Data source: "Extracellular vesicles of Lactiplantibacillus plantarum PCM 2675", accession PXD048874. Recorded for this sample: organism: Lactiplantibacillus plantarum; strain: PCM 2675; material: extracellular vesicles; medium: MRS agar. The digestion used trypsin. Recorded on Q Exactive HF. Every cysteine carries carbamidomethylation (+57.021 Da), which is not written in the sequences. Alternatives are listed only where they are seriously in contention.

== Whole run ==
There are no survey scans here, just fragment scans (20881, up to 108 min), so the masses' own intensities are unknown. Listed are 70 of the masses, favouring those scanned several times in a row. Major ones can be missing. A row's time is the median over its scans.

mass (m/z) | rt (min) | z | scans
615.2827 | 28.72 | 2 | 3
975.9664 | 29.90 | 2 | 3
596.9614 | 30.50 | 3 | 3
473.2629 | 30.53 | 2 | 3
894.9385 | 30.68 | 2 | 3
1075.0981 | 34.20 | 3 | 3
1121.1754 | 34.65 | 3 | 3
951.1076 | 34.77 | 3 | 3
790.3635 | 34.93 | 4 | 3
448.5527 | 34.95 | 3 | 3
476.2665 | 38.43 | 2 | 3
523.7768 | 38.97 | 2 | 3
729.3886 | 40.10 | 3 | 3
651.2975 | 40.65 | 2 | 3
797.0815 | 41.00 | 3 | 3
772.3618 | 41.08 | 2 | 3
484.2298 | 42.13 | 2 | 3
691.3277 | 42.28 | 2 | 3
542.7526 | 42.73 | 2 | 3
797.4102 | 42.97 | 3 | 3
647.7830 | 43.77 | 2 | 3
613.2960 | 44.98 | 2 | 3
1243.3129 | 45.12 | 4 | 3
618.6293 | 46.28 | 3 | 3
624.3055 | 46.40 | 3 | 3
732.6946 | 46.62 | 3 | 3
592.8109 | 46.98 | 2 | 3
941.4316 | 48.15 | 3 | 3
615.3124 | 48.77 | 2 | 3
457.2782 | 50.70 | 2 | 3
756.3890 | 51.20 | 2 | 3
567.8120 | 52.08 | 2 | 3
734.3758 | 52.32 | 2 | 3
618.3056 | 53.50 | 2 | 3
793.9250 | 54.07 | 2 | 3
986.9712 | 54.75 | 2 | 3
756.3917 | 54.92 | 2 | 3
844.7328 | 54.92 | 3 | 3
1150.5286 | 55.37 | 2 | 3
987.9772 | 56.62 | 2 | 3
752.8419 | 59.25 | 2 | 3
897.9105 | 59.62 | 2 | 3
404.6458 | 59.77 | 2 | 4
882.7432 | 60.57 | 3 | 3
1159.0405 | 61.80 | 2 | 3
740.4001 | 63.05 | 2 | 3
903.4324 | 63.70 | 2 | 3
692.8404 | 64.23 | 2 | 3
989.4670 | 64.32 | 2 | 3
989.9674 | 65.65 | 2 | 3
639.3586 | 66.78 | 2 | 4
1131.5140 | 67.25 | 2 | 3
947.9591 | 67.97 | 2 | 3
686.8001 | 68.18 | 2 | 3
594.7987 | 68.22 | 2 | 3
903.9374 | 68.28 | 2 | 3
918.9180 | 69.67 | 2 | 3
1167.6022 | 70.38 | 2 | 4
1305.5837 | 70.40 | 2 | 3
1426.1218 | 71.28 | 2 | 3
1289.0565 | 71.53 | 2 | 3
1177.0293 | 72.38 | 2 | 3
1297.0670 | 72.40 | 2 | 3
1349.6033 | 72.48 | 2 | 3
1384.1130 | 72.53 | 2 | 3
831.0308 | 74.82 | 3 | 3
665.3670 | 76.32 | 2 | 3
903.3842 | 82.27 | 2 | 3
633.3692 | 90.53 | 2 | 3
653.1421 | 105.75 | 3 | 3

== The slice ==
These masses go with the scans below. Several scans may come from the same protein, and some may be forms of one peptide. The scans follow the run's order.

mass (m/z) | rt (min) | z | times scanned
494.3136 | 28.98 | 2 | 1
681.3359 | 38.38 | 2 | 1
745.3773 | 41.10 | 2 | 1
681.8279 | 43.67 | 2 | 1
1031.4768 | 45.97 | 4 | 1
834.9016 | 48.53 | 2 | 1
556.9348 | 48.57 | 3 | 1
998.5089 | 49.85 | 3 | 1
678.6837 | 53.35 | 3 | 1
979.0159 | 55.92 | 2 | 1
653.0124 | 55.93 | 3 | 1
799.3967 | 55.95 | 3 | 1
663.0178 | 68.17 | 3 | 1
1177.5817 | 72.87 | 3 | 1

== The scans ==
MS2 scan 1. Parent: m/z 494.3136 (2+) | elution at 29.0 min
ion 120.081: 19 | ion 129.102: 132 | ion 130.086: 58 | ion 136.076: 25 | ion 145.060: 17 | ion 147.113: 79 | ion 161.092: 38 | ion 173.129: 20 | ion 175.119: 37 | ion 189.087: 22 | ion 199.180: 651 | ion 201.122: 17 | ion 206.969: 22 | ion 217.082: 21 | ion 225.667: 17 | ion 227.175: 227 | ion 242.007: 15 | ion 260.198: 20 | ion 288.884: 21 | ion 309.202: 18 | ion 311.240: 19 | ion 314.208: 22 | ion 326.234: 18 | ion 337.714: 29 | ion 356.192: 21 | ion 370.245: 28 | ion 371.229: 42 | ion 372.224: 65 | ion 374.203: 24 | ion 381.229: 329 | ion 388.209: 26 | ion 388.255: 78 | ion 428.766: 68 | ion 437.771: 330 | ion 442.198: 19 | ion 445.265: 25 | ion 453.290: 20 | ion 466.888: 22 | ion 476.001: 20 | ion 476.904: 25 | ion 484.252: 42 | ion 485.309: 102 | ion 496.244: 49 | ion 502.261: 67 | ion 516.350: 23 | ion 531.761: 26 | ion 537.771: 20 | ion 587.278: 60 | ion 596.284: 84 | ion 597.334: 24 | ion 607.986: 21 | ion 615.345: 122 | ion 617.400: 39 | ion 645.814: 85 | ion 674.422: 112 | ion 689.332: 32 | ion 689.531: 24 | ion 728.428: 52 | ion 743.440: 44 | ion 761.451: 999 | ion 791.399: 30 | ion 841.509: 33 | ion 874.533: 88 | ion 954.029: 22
Assignments:
147.113 → y1 +K
260.198 → y2 +I
388.255 → y3 +Q
516.350 → y4 +K
617.400 → y5 +T
309.202 → y5 2+
674.422 → y6 +G
337.714 → y6 2+
761.451 → y7 +S
381.229 → y7 2+
874.533 → y8 +L
437.771 → y8 2+
227.175 → b2 +LL
314.208 → b3 +S
371.229 → b4 +G
728.428 → b7 +TKQ
841.509 → b8 +I
129.102 → y1-H2O
130.086 → y1-NH3
370.245 → y3-H2O
743.440 → y7-H2O
372.224 → y7-H2O 2+
428.766 → y8-H2O 2+
199.180 → a2
485.309 → precursor-H2O 2+
145.060 → internal SG
173.129 → internal LS-CO
201.122 → internal LS
374.203 → internal SGTK
Proposed sequence: LLSGTKQIK - 0.70; else LLSGTKQLK - 0.25
These differ only by I and L, which have the same mass.

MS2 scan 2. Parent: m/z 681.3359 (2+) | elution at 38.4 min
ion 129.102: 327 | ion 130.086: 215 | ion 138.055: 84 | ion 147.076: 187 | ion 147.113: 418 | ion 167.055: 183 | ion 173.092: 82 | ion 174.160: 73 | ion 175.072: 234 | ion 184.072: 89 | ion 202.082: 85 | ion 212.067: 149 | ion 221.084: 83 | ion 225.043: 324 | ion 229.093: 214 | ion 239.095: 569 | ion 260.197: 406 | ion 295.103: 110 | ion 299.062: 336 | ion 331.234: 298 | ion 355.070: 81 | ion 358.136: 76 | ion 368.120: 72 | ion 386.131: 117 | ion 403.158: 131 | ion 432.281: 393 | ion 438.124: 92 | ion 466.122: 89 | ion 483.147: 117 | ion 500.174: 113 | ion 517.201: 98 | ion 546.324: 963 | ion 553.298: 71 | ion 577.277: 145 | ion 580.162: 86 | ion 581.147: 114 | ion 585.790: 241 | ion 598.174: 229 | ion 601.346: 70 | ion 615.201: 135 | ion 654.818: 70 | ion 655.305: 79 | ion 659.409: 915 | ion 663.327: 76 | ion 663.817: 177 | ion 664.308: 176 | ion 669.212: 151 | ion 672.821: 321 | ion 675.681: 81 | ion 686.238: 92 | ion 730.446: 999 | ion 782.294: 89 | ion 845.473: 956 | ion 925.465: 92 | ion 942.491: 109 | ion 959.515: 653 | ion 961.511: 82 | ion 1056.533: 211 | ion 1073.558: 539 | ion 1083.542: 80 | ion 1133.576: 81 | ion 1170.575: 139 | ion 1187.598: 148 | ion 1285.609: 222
Assignments:
147.113 → y1 +K
260.197 → y2 +L
331.234 → y3 +A
432.281 → y4 +T
546.324 → y5 +N
659.409 → y6 +L
730.446 → y7 +A
845.473 → y8 +D
959.515 → y9 +N
1073.558 → y10 +N
1187.598 → y11 +N
175.072 → b2 +SS
403.158 → b4 +NN
517.201 → b5 +N
129.102 → y1-H2O
130.086 → y1-NH3
942.491 → y9-NH3
1056.533 → y10-NH3
1170.575 → y11-NH3
585.790 → y11-NH3 2+
386.131 → b4-NH3
500.174 → b5-NH3
615.201 → b6-NH3
686.238 → b7-NH3
147.076 → a2
672.821 → precursor-NH3 2+
173.092 → internal TA
184.072 → internal SN-H2O
202.082 → internal SN
229.093 → internal NN
Proposed sequence: SSNNNDALNTALK - 0.99

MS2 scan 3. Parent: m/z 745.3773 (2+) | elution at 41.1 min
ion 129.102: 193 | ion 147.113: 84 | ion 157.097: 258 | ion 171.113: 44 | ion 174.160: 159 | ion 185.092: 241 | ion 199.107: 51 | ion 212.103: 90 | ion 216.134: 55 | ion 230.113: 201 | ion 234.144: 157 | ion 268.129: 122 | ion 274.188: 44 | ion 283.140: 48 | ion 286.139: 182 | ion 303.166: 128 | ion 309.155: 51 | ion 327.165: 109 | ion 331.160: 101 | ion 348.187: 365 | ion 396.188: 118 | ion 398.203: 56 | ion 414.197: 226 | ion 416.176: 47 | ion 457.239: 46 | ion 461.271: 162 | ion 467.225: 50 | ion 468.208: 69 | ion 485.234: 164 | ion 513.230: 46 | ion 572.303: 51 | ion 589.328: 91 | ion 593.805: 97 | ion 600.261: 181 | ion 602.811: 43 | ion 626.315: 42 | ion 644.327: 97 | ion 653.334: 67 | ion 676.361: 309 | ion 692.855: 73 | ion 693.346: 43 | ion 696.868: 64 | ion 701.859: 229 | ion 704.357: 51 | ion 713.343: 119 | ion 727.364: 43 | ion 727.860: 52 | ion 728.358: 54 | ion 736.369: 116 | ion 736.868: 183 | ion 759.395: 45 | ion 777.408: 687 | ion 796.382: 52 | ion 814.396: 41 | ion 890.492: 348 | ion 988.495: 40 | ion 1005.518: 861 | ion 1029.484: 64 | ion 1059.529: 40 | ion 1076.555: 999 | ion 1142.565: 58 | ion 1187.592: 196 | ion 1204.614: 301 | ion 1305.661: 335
Assignments:
147.113 → y1 +K
234.144 → y2 +S
348.187 → y3 +N
461.271 → y4 +I
589.328 → y5 +Q
676.361 → y6 +S
777.408 → y7 +T
890.492 → y8 +I
1005.518 → y9 +D
1076.555 → y10 +A
1204.614 → y11 +Q
602.811 → y11 2+
1305.661 → y12 +T
653.334 → y12 2+
701.859 → y13 2+ +P
185.092 → b2 +SP
286.139 → b3 +T
414.197 → b4 +Q
485.234 → b5 +A
600.261 → b6 +D
713.343 → b7 +I
814.396 → b8 +T
1029.484 → b10 +SQ
1142.565 → b11 +I
129.102 → y1-H2O
216.134 → y2-H2O
331.160 → y3-NH3
572.303 → y5-NH3
759.395 → y7-H2O
988.495 → y9-NH3
1059.529 → y10-NH3
1187.592 → y11-NH3
593.805 → y11-H2O 2+
644.327 → y12-H2O 2+
692.855 → y13-H2O 2+
693.346 → y13-NH3 2+
268.129 → b3-H2O
396.188 → b4-H2O
467.225 → b5-H2O
468.208 → b5-NH3
796.382 → b8-H2O
157.097 → a2
457.239 → a5
736.369 → precursor-H2O 2+
736.868 → precursor-NH3 2+
171.113 → internal PT-CO
199.107 → internal PT
212.103 → internal TQ-H2O
230.113 → internal TQ
309.155 → internal PTQ-H2O
327.165 → internal PTQ
398.203 → internal PTQA
416.176 → internal TQAD
513.230 → internal PTQAD
626.315 → internal PTQADI
Proposed sequence: SPTQADITSQINSK - 0.99

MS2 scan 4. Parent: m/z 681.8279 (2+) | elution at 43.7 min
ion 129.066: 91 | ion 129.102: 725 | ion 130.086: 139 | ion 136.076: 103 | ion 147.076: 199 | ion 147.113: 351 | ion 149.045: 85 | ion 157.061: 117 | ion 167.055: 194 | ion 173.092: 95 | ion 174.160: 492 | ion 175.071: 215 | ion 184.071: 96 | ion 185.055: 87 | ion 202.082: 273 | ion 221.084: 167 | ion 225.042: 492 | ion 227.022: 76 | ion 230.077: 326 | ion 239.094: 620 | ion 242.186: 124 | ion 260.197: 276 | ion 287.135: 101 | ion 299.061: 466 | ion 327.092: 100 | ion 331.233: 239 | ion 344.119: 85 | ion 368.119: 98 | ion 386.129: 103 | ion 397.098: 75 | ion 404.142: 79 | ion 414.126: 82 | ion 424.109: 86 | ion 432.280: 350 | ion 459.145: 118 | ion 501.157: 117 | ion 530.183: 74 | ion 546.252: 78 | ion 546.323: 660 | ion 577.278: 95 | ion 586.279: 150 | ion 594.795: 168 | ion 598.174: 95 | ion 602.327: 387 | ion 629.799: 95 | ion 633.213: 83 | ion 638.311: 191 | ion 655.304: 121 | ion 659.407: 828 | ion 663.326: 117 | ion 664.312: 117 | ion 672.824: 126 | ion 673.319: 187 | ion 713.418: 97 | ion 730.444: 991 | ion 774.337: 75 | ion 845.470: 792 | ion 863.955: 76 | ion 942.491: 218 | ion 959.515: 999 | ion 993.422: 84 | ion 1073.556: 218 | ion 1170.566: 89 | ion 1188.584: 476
Relative to scan 2, the neutral mass is about 0.98 Da heavier. Recurring here: scan 2's y3, y4, y5, y6, y7, y8, y9 and y10. Moved by the same mass: that scan's b4 to 404.142, y11 to 1188.584.
Assignments:
147.113 → y1 +K
260.197 → y2 +L
331.233 → y3 +A
432.280 → y4 +T
546.323 → y5 +N
659.407 → y6 +L
730.444 → y7 +A
845.470 → y8 +D
959.515 → y9 +N
1073.556 → y10 +N
1188.584 → y11 +N(deam)
594.795 → y11 2+
638.311 → y12 2+ +S
175.071 → b2 +SS
404.142 → b4 +N(deam)N
633.213 → b6 +ND
129.102 → y1-H2O
130.086 → y1-NH3
242.186 → y2-H2O
713.418 → y7-NH3
942.491 → y9-NH3
1170.566 → y11-H2O
586.279 → y11-NH3 2+
629.799 → y12-NH3 2+
157.061 → b2-H2O
386.129 → b4-H2O
501.157 → b5-NH3
147.076 → a2
672.824 → precursor-H2O 2+
673.319 → precursor-NH3 2+
173.092 → internal TA
202.082 → internal N(deam)N-CO
230.077 → internal N(deam)N
287.135 → internal NTA
344.119 → internal N(deam)NN
459.145 → internal N(deam)NND
Proposed sequence: SSN(deam)NNDALNTALK - 0.95

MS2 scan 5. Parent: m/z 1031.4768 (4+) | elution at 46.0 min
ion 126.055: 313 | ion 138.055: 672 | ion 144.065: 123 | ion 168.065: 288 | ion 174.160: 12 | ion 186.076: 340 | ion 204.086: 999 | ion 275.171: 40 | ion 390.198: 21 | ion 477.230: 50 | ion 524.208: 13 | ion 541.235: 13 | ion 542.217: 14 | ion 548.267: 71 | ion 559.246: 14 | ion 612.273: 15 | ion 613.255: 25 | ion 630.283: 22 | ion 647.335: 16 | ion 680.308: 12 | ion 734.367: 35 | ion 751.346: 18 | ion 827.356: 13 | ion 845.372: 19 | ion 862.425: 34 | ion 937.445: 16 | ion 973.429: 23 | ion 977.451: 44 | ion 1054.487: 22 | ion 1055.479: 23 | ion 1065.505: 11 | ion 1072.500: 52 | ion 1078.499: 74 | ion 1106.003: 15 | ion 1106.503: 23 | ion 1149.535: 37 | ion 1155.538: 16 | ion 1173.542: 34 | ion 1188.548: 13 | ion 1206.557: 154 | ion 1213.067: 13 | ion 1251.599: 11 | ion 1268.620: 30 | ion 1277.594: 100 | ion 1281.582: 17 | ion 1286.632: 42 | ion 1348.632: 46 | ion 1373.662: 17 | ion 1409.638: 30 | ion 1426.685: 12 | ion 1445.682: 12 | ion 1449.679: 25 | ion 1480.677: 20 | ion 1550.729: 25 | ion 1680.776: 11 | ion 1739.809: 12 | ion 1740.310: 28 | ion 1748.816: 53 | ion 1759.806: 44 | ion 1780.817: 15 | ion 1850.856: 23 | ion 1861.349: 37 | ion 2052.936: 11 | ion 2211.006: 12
Assignments: no ion series assigned
Proposed sequence: no confident match

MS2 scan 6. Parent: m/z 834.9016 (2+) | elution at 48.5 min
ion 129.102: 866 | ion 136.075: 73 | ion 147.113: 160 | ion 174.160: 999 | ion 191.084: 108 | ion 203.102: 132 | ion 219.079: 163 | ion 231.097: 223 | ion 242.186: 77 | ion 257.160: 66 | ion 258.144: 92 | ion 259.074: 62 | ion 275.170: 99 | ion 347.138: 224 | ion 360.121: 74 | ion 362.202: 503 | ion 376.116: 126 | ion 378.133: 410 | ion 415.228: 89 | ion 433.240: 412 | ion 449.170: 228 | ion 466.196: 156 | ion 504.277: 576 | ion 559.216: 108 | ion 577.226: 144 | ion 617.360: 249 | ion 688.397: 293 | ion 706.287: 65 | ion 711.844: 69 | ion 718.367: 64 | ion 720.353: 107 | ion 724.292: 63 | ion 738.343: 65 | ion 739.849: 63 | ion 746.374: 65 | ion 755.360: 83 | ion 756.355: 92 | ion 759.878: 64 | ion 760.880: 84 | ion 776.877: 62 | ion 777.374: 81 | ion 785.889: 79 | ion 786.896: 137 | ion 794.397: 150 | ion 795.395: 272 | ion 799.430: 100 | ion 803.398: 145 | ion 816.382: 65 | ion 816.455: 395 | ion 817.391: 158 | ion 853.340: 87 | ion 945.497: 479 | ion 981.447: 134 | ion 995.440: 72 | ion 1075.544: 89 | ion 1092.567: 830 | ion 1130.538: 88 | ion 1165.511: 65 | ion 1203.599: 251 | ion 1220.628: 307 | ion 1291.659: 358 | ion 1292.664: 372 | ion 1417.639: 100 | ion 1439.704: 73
Assignments:
147.113 → y1 +K
275.170 → y2 +Q
362.202 → y3 +S
433.240 → y4 +A
504.277 → y5 +A
617.360 → y6 +L
688.397 → y7 +A
816.455 → y8 +Q
945.497 → y9 +E
1092.567 → y10 +F
1220.628 → y11 +Q
1291.659 → y12 +A
231.097 → b2 +TE
378.133 → b3 +M(ox)
449.170 → b4 +A
577.226 → b5 +Q
724.292 → b6 +F
853.340 → b7 +E
1165.511 → b10 +QAL
129.102 → y1-H2O
257.160 → y2-H2O
258.144 → y2-NH3
415.228 → y4-H2O
799.430 → y8-NH3
1075.544 → y10-NH3
1203.599 → y11-NH3
360.121 → b3-H2O
559.216 → b5-H2O
706.287 → b6-H2O
203.102 → a2
191.084 → internal M(ox)A-CO
219.079 → internal M(ox)A
347.138 → internal M(ox)AQ
1292.664 → y12 M+1
Proposed sequence: TEM(ox)AQFEQALAASQK - 0.99

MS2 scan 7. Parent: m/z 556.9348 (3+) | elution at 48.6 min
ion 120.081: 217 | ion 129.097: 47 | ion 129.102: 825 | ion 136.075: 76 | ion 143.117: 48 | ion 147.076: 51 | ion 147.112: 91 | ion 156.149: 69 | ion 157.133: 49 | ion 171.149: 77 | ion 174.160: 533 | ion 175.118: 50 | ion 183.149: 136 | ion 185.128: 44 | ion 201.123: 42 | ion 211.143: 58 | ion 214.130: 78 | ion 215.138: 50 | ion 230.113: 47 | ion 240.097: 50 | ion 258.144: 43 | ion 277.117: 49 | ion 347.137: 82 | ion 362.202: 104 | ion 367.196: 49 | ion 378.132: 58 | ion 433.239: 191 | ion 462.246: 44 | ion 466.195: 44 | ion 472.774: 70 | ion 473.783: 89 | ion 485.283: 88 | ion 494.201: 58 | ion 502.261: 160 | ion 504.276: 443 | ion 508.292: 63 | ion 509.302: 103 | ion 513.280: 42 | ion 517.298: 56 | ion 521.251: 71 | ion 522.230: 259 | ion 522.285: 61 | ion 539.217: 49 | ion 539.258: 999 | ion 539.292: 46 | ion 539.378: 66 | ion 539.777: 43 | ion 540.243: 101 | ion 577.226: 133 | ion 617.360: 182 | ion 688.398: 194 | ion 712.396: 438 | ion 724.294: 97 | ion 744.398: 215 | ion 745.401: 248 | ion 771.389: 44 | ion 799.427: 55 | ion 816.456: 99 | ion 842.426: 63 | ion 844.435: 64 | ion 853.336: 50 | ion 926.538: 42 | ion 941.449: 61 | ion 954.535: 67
Same neutral mass as scan 6, in a different charge state and at about the same time. Shared peaks include that scan's b7, y1, y3, y4, y5, y6, y7 and y8.
Assignments:
147.112 → y1 +K
362.202 → y3 +SQ
433.239 → y4 +A
504.276 → y5 +A
617.360 → y6 +L
688.398 → y7 +A
816.456 → y8 +Q
378.132 → b3 +TEM(ox)
577.226 → b5 +AQ
724.294 → b6 +F
853.336 → b7 +E
129.102 → y1-H2O
258.144 → y2-NH3
799.427 → y8-NH3
230.113 → internal AAS
347.137 → internal M(ox)AQ
120.081 → imm. F
Proposed sequence: TEM(ox)AQFEQALAASQK - 0.99

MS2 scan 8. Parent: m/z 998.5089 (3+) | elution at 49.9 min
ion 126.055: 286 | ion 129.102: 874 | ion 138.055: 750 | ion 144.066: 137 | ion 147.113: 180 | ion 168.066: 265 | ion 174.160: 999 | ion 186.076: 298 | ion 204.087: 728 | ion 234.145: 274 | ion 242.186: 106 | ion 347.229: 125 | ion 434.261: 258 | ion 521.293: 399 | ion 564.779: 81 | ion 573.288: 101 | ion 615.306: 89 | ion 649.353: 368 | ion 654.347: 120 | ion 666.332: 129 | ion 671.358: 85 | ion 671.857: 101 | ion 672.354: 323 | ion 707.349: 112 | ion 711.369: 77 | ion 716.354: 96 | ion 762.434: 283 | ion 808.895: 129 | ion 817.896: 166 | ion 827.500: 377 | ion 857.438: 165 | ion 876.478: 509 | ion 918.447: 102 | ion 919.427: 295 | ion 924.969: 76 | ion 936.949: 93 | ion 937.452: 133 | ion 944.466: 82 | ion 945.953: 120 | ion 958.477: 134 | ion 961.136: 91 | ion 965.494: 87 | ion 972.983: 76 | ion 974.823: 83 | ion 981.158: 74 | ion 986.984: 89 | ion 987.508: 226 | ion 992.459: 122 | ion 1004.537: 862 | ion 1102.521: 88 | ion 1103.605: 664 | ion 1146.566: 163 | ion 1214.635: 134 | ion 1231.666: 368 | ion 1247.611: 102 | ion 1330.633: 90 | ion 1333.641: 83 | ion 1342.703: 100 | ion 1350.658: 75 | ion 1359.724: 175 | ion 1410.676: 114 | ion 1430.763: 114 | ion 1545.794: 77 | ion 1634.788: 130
Assignments:
147.113 → y1 +K
234.145 → y2 +S
347.229 → y3 +L
434.261 → y4 +S
521.293 → y5 +S
649.353 → y6 +Q
762.434 → y7 +L
876.478 → y8 +N
1004.537 → y9 +Q
1103.605 → y10 +V
1231.666 → y11 +Q
1359.724 → y12 +Q
1430.763 → y13 +A
573.288 → b5
672.354 → b6 +V
857.438 → b8 +GQ
944.466 → b9 +S
1146.566 → b11 +TT
1247.611 → b12 +T
1634.788 → b16
817.896 → b16 2+
945.953 → b18 2+ +QQ
129.102 → y1-H2O
987.508 → y9-NH3
1214.635 → y11-NH3
1342.703 → y12-NH3
671.358 → y12-H2O 2+
671.857 → y12-NH3 2+
654.347 → b6-H2O
711.369 → b7-H2O
564.779 → b11-H2O 2+
615.306 → b12-H2O 2+
716.354 → b14-H2O 2+
808.895 → b16-H2O 2+
936.949 → b18-H2O 2+
986.984 → b19-NH3 2+
242.186 → internal LK
937.452 → b18-H2O 2+ M+1
Proposed sequence: ESLKDVGQSTTTTTNAQQVQNLQSSLSK - 0.99

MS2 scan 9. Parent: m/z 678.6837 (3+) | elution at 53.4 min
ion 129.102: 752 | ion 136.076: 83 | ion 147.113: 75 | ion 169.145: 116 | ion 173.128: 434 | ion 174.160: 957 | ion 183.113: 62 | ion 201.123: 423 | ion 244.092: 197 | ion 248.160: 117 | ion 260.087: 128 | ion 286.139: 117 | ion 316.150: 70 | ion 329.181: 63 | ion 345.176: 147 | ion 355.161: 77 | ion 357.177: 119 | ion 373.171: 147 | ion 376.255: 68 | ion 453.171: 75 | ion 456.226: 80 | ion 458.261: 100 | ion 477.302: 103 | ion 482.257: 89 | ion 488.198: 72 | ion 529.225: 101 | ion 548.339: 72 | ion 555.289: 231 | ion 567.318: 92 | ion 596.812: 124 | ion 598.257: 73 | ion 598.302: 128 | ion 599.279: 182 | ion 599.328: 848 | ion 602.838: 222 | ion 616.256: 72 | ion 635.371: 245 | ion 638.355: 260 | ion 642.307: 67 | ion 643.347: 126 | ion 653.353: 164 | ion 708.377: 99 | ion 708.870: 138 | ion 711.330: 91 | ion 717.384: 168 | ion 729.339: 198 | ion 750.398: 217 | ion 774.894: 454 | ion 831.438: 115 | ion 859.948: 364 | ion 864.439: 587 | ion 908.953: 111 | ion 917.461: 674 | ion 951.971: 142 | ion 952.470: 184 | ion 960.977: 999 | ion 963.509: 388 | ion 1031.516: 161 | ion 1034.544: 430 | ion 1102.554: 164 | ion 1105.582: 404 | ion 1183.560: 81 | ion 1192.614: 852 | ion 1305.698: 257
Assignments:
147.113 → y1 +K
248.160 → y2 +T
376.255 → y3 +K
477.302 → y4 +T
548.339 → y5 +A
635.371 → y6 +S
750.398 → y7 +D
864.439 → y8 +N
963.509 → y9 +V
482.257 → y9 2+
1034.544 → y10 +A
1105.582 → y11 +A
1192.614 → y12 +S
596.812 → y12 2+
1305.698 → y13 +L
653.353 → y13 2+
717.384 → y14 2+ +Q
774.894 → y15 2+ +D
831.438 → y16 2+ +L
859.948 → y17 2+ +G
917.461 → y18 2+ +D
960.977 → y19 2+ +S
201.123 → b2 +IS
316.150 → b3 +D
373.171 → b4 +G
729.339 → b7 +LDQ
129.102 → y1-H2O
708.377 → y14-H2O 2+
708.870 → y14-NH3 2+
908.953 → y18-NH3 2+
951.971 → y19-H2O 2+
952.470 → y19-NH3 2+
183.113 → b2-H2O
355.161 → b4-H2O
711.330 → b7-H2O
173.128 → a2
345.176 → a4
244.092 → internal DQ
260.087 → internal SDG
286.139 → internal DGL
329.181 → internal QLS
357.177 → internal LDQ
Proposed sequence: ISDGLDQLSAAVNDSATKTK - 0.99

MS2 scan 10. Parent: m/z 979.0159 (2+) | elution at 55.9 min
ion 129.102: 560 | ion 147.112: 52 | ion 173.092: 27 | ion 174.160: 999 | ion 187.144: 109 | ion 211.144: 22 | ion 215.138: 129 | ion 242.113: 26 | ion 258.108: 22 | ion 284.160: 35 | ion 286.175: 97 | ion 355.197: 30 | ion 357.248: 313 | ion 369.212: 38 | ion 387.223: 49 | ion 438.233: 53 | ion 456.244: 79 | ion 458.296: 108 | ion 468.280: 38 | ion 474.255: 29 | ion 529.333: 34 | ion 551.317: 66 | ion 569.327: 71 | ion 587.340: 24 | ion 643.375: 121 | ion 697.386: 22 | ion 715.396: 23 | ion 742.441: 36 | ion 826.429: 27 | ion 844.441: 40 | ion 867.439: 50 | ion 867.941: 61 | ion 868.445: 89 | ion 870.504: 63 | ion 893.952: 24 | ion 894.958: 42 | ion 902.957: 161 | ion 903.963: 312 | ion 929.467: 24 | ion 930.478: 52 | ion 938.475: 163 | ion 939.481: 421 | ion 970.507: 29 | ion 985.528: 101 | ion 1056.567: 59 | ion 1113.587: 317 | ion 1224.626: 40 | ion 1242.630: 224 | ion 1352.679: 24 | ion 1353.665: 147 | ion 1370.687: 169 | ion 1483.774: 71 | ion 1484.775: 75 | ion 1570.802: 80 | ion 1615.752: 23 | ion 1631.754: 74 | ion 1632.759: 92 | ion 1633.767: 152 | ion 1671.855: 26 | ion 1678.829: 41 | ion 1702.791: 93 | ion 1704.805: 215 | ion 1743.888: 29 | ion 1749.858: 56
Assignments:
147.112 → y1 +K
357.248 → y3 +PL
458.296 → y4 +T
529.333 → y5 +A
643.375 → y6 +N
742.441 → y7 +V
870.504 → y8 +Q
985.528 → y9 +D
1056.567 → y10 +A
1113.587 → y11 +G
1242.630 → y12 +E
1370.687 → y13 +Q
1483.774 → y14 +L
1570.802 → y15 +S
1671.855 → y16 +T
215.138 → b2 +TL
286.175 → b3 +A
387.223 → b4 +T
474.255 → b5 +S
587.340 → b6 +L
715.396 → b7 +Q
844.441 → b8 +E
129.102 → y1-H2O
1224.626 → y12-H2O
1352.679 → y13-H2O
1353.665 → y13-NH3
369.212 → b4-H2O
456.244 → b5-H2O
569.327 → b6-H2O
697.386 → b7-H2O
826.429 → b8-H2O
187.144 → a2
970.507 → precursor-NH3 2+
258.108 → internal EGA
1484.775 → y14 M+1
Proposed sequence: TLATSLQEGADQVNATPLK - 0.99

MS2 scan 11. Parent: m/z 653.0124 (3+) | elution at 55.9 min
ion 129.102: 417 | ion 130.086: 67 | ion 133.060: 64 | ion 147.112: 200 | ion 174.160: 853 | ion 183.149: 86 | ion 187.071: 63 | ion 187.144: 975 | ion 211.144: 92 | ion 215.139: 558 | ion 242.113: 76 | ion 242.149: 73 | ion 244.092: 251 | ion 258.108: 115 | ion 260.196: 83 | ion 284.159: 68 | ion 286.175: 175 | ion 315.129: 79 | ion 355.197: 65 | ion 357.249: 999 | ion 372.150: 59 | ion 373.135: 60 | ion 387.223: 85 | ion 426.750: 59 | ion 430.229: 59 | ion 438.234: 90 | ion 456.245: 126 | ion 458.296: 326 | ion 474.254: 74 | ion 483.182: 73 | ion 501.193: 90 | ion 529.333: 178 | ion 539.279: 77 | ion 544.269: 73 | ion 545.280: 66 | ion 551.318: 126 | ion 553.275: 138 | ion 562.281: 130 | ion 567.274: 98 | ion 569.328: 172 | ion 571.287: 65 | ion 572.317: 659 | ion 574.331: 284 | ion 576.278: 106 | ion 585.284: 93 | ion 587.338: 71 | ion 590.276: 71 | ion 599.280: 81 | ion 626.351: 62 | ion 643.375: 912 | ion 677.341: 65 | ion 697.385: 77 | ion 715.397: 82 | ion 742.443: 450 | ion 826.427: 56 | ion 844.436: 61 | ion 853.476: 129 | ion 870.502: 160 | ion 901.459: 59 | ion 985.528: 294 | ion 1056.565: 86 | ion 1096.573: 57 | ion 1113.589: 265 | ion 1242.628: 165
Same neutral mass as scan 10, in a different charge state and at about the same time. Recurring here: scan 10's y5, y6, y7, y8, y9, y10, y11 and y12.
Assignments:
147.112 → y1 +K
260.196 → y2 +L
357.249 → y3 +P
458.296 → y4 +T
529.333 → y5 +A
643.375 → y6 +N
742.443 → y7 +V
870.502 → y8 +Q
985.528 → y9 +D
1056.565 → y10 +A
1113.589 → y11 +G
1242.628 → y12 +E
215.139 → b2 +TL
286.175 → b3 +A
387.223 → b4 +T
474.254 → b5 +S
587.338 → b6 +L
715.397 → b7 +Q
844.436 → b8 +E
901.459 → b9 +G
129.102 → y1-H2O
130.086 → y1-NH3
626.351 → y6-NH3
853.476 → y8-NH3
426.750 → y8-H2O 2+
677.341 → y13-NH3 2+
456.245 → b5-H2O
569.328 → b6-H2O
697.385 → b7-H2O
826.427 → b8-H2O
187.144 → a2
183.149 → internal PL-CO
187.071 → internal EG
211.144 → internal PL
242.149 → internal LQ
244.092 → internal DQ
258.108 → internal QE
315.129 → internal QEG
372.150 → internal GADQ
373.135 → internal EGAD
430.229 → internal TSLQ
Proposed sequence: TLATSLQEGADQVNATPLK - 0.99

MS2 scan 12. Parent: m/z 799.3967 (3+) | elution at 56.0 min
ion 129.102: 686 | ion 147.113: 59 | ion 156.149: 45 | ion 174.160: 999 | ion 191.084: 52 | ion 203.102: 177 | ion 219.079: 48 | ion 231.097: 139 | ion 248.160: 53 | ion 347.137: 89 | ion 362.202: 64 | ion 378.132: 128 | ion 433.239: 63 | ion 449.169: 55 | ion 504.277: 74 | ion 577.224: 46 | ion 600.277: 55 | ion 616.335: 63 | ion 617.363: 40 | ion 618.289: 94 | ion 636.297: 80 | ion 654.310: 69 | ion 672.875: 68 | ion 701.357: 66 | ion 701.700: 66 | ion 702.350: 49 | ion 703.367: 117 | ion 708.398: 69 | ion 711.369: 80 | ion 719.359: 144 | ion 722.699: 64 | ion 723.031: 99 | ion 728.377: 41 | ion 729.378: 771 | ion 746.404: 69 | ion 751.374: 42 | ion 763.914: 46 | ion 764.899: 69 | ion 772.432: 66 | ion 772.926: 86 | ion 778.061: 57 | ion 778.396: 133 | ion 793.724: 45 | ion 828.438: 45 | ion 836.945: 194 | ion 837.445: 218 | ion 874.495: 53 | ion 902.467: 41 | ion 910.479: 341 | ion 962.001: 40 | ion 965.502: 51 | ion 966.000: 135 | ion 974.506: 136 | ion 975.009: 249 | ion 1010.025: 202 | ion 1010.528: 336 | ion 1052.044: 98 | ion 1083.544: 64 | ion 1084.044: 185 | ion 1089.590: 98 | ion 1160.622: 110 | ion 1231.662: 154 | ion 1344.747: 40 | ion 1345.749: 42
Against scan 6, the neutral mass is about 727.38 Da heavier. The peaks in common include that scan's b2, b3, b4, b5 and y1. Shifted by that mass: that scan's y3 to 1089.590 (y10 here), y4 to 1160.622 (y11 here), y5 to 1231.662 (y12 here), y6 to 1344.747 (y13 here).
Assignments:
147.113 → y1 +K
248.160 → y2 +T
362.202 → y3 +N
433.239 → y4 +A
504.277 → y5 +A
617.363 → y6 +I
746.404 → y7 +E
874.495 → y8 +K
1089.590 → y10 +SQ
1160.622 → y11 +A
1231.662 → y12 +A
616.335 → y12 2+
1344.747 → y13 +L
672.875 → y13 2+
708.398 → y14 2+ +A
836.945 → y16 2+ +EQ
910.479 → y17 2+ +F
974.506 → y18 2+ +Q
1010.025 → y19 2+ +A
1083.544 → y20 2+ +M(ox)
722.699 → y20 3+
231.097 → b2 +TE
378.132 → b3 +M(ox)
449.169 → b4 +A
577.224 → b5 +Q
129.102 → y1-H2O
729.378 → y7-NH3
763.914 → y15-NH3 2+
828.438 → y16-NH3 2+
965.502 → y18-H2O 2+
966.000 → y18-NH3 2+
203.102 → a2
778.061 → precursor-CH4SO 3+
793.724 → precursor-NH3 3+
191.084 → internal M(ox)A-CO
219.079 → internal M(ox)A
347.137 → internal M(ox)AQ
723.031 → y20 3+ M+1
778.396 → precursor-CH4SO 3+ M+1
837.445 → y16 2+ M+1
975.009 → y18 2+ M+1
1010.528 → y19 2+ M+1
1345.749 → y13 M+1
Proposed sequence: TEM(ox)AQFEQALAASQKEIAANTK - 0.99

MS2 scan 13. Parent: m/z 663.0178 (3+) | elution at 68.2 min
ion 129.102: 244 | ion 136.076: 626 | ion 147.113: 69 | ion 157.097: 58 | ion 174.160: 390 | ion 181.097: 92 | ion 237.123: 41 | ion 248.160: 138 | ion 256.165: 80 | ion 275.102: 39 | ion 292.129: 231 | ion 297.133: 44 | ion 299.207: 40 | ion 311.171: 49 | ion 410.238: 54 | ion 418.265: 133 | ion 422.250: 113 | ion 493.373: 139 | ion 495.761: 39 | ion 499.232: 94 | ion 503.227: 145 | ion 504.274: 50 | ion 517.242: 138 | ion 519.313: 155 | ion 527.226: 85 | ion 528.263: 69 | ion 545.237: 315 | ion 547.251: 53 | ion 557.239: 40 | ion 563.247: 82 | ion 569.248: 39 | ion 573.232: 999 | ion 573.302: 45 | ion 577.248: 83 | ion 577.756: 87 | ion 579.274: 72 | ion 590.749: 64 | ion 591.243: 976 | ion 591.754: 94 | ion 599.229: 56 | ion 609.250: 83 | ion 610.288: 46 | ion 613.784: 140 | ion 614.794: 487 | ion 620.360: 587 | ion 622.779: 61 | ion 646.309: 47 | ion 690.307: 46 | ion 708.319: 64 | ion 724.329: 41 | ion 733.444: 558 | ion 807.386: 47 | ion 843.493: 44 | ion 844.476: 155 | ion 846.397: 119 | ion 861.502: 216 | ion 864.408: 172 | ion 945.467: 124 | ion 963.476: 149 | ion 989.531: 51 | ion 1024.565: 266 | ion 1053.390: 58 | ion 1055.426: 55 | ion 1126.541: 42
Assignments:
147.113 → y1 +K
248.160 → y2 +T
418.265 → y4 +GL
519.313 → y5 +T
620.360 → y6 +T
733.444 → y7 +L
861.502 → y8 +Q
1024.565 → y9 +Y
157.097 → b2 +VG
256.165 → b3 +V
807.386 → b8
864.408 → b9 +G
963.476 → b10 +V
1126.541 → b11 +Y
843.493 → y8-H2O
844.476 → y8-NH3
422.250 → y8-H2O 2+
504.274 → y9-NH3 2+
410.238 → b5-H2O
573.302 → b6-H2O
846.397 → b9-H2O
945.467 → b10-H2O
129.102 → a2
292.129 → internal YQ
136.076 → imm. Y
Proposed sequence: VGVATYTDGVYQLTTGLTK - 0.99

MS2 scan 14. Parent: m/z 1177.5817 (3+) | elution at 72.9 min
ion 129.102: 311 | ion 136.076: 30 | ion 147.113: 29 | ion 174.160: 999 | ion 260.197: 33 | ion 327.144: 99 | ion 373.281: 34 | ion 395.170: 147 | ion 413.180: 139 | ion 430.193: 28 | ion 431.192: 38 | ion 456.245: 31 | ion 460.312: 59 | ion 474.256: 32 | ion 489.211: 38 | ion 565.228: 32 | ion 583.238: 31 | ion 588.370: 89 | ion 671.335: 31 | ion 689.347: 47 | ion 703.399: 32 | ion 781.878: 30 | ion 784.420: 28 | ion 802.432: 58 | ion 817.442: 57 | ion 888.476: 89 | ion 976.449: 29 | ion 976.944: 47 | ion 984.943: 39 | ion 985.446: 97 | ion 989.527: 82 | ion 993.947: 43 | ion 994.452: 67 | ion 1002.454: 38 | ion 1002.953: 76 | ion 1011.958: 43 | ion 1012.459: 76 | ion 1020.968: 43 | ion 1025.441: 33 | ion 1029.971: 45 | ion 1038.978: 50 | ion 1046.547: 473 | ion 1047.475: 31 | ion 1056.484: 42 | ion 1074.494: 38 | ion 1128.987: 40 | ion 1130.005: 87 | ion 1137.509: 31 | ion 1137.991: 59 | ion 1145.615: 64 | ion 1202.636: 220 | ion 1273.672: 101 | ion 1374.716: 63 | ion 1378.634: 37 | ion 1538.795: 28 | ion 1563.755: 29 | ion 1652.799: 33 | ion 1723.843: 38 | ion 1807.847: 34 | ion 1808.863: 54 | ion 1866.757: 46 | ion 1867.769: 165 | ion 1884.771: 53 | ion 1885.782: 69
Assignments:
147.113 → y1 +K
260.197 → y2 +L
373.281 → y3 +L
460.312 → y4 +S
588.370 → y6 +GA
703.399 → y7 +D
817.442 → y8 +N
888.476 → y9 +A
989.527 → y10 +T
1046.547 → y11 +G
1145.615 → y12 +V
1202.636 → y13 +G
1273.672 → y14 +A
1374.716 → y15 +T
1652.799 → y17 +DY
1723.843 → y18 +A
474.256 → b5
689.347 → b7 +SQ
802.432 → b8 +L
1378.634 → b14
129.102 → y1-H2O
456.245 → b5-H2O
671.335 → b7-H2O
784.420 → b8-H2O
136.076 → imm. Y
Proposed sequence: LSSSVSQLSDGSTELASGVADYTAGVGTANDGASLLK picked at isotope +2 - 0.99

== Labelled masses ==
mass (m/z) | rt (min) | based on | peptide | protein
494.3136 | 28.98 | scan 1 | LLSGTKQIK (I or L uncertain) | YhgE/Pip family protein (A0AAX1KB17)
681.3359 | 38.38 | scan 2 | SSNNNDALNTALK | YhgE/Pip family protein (A0AAX1KB17)
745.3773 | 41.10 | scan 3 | SPTQADITSQINSK | YhgE/Pip family protein (A0AAX1KB17)
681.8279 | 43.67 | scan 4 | SSN(deam)NNDALNTALK | YhgE/Pip family protein (A0AAX1KB17)
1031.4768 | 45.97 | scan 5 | no label | -
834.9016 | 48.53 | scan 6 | TEM(ox)AQFEQALAASQK | YhgE/Pip family protein (A0AAX1KB17)
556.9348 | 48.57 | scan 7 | TEM(ox)AQFEQALAASQK | YhgE/Pip family protein (A0AAX1KB17)
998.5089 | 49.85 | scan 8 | ESLKDVGQSTTTTTNAQQVQNLQSSLSK | YhgE/Pip family protein (A0AAX1KB17)
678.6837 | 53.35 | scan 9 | ISDGLDQLSAAVNDSATKTK | YhgE/Pip family protein (A0AAX1KB17)
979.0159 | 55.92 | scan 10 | TLATSLQEGADQVNATPLK | YhgE/Pip family protein (A0AAX1KB17)
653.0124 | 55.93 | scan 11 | TLATSLQEGADQVNATPLK | YhgE/Pip family protein (A0AAX1KB17)
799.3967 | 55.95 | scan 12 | TEM(ox)AQFEQALAASQKEIAANTK | YhgE/Pip family protein (A0AAX1KB17)
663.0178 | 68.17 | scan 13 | VGVATYTDGVYQLTTGLTK | YhgE/Pip family protein (A0AAX1KB17)
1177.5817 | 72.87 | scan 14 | LSSSVSQLSDGSTELASGVADYTAGVGTANDGASLLK picked at isotope +2 | YhgE/Pip family protein (A0AAX1KB17)

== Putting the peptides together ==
- Scans 1, 2, 3, 4, 6, 7, 8, 9, 10, 11, 12, 13 and 14: 10 peptides of YhgE/Pip family protein (JH395_03215, A0AAX1KB17, Lactiplantibacillus plantarum). These scans cover residues 429-447, 455-491, 525-544, 550-584, 598-611, 631-658, 1062-1070 and 1075-1093 of its 1319 residues.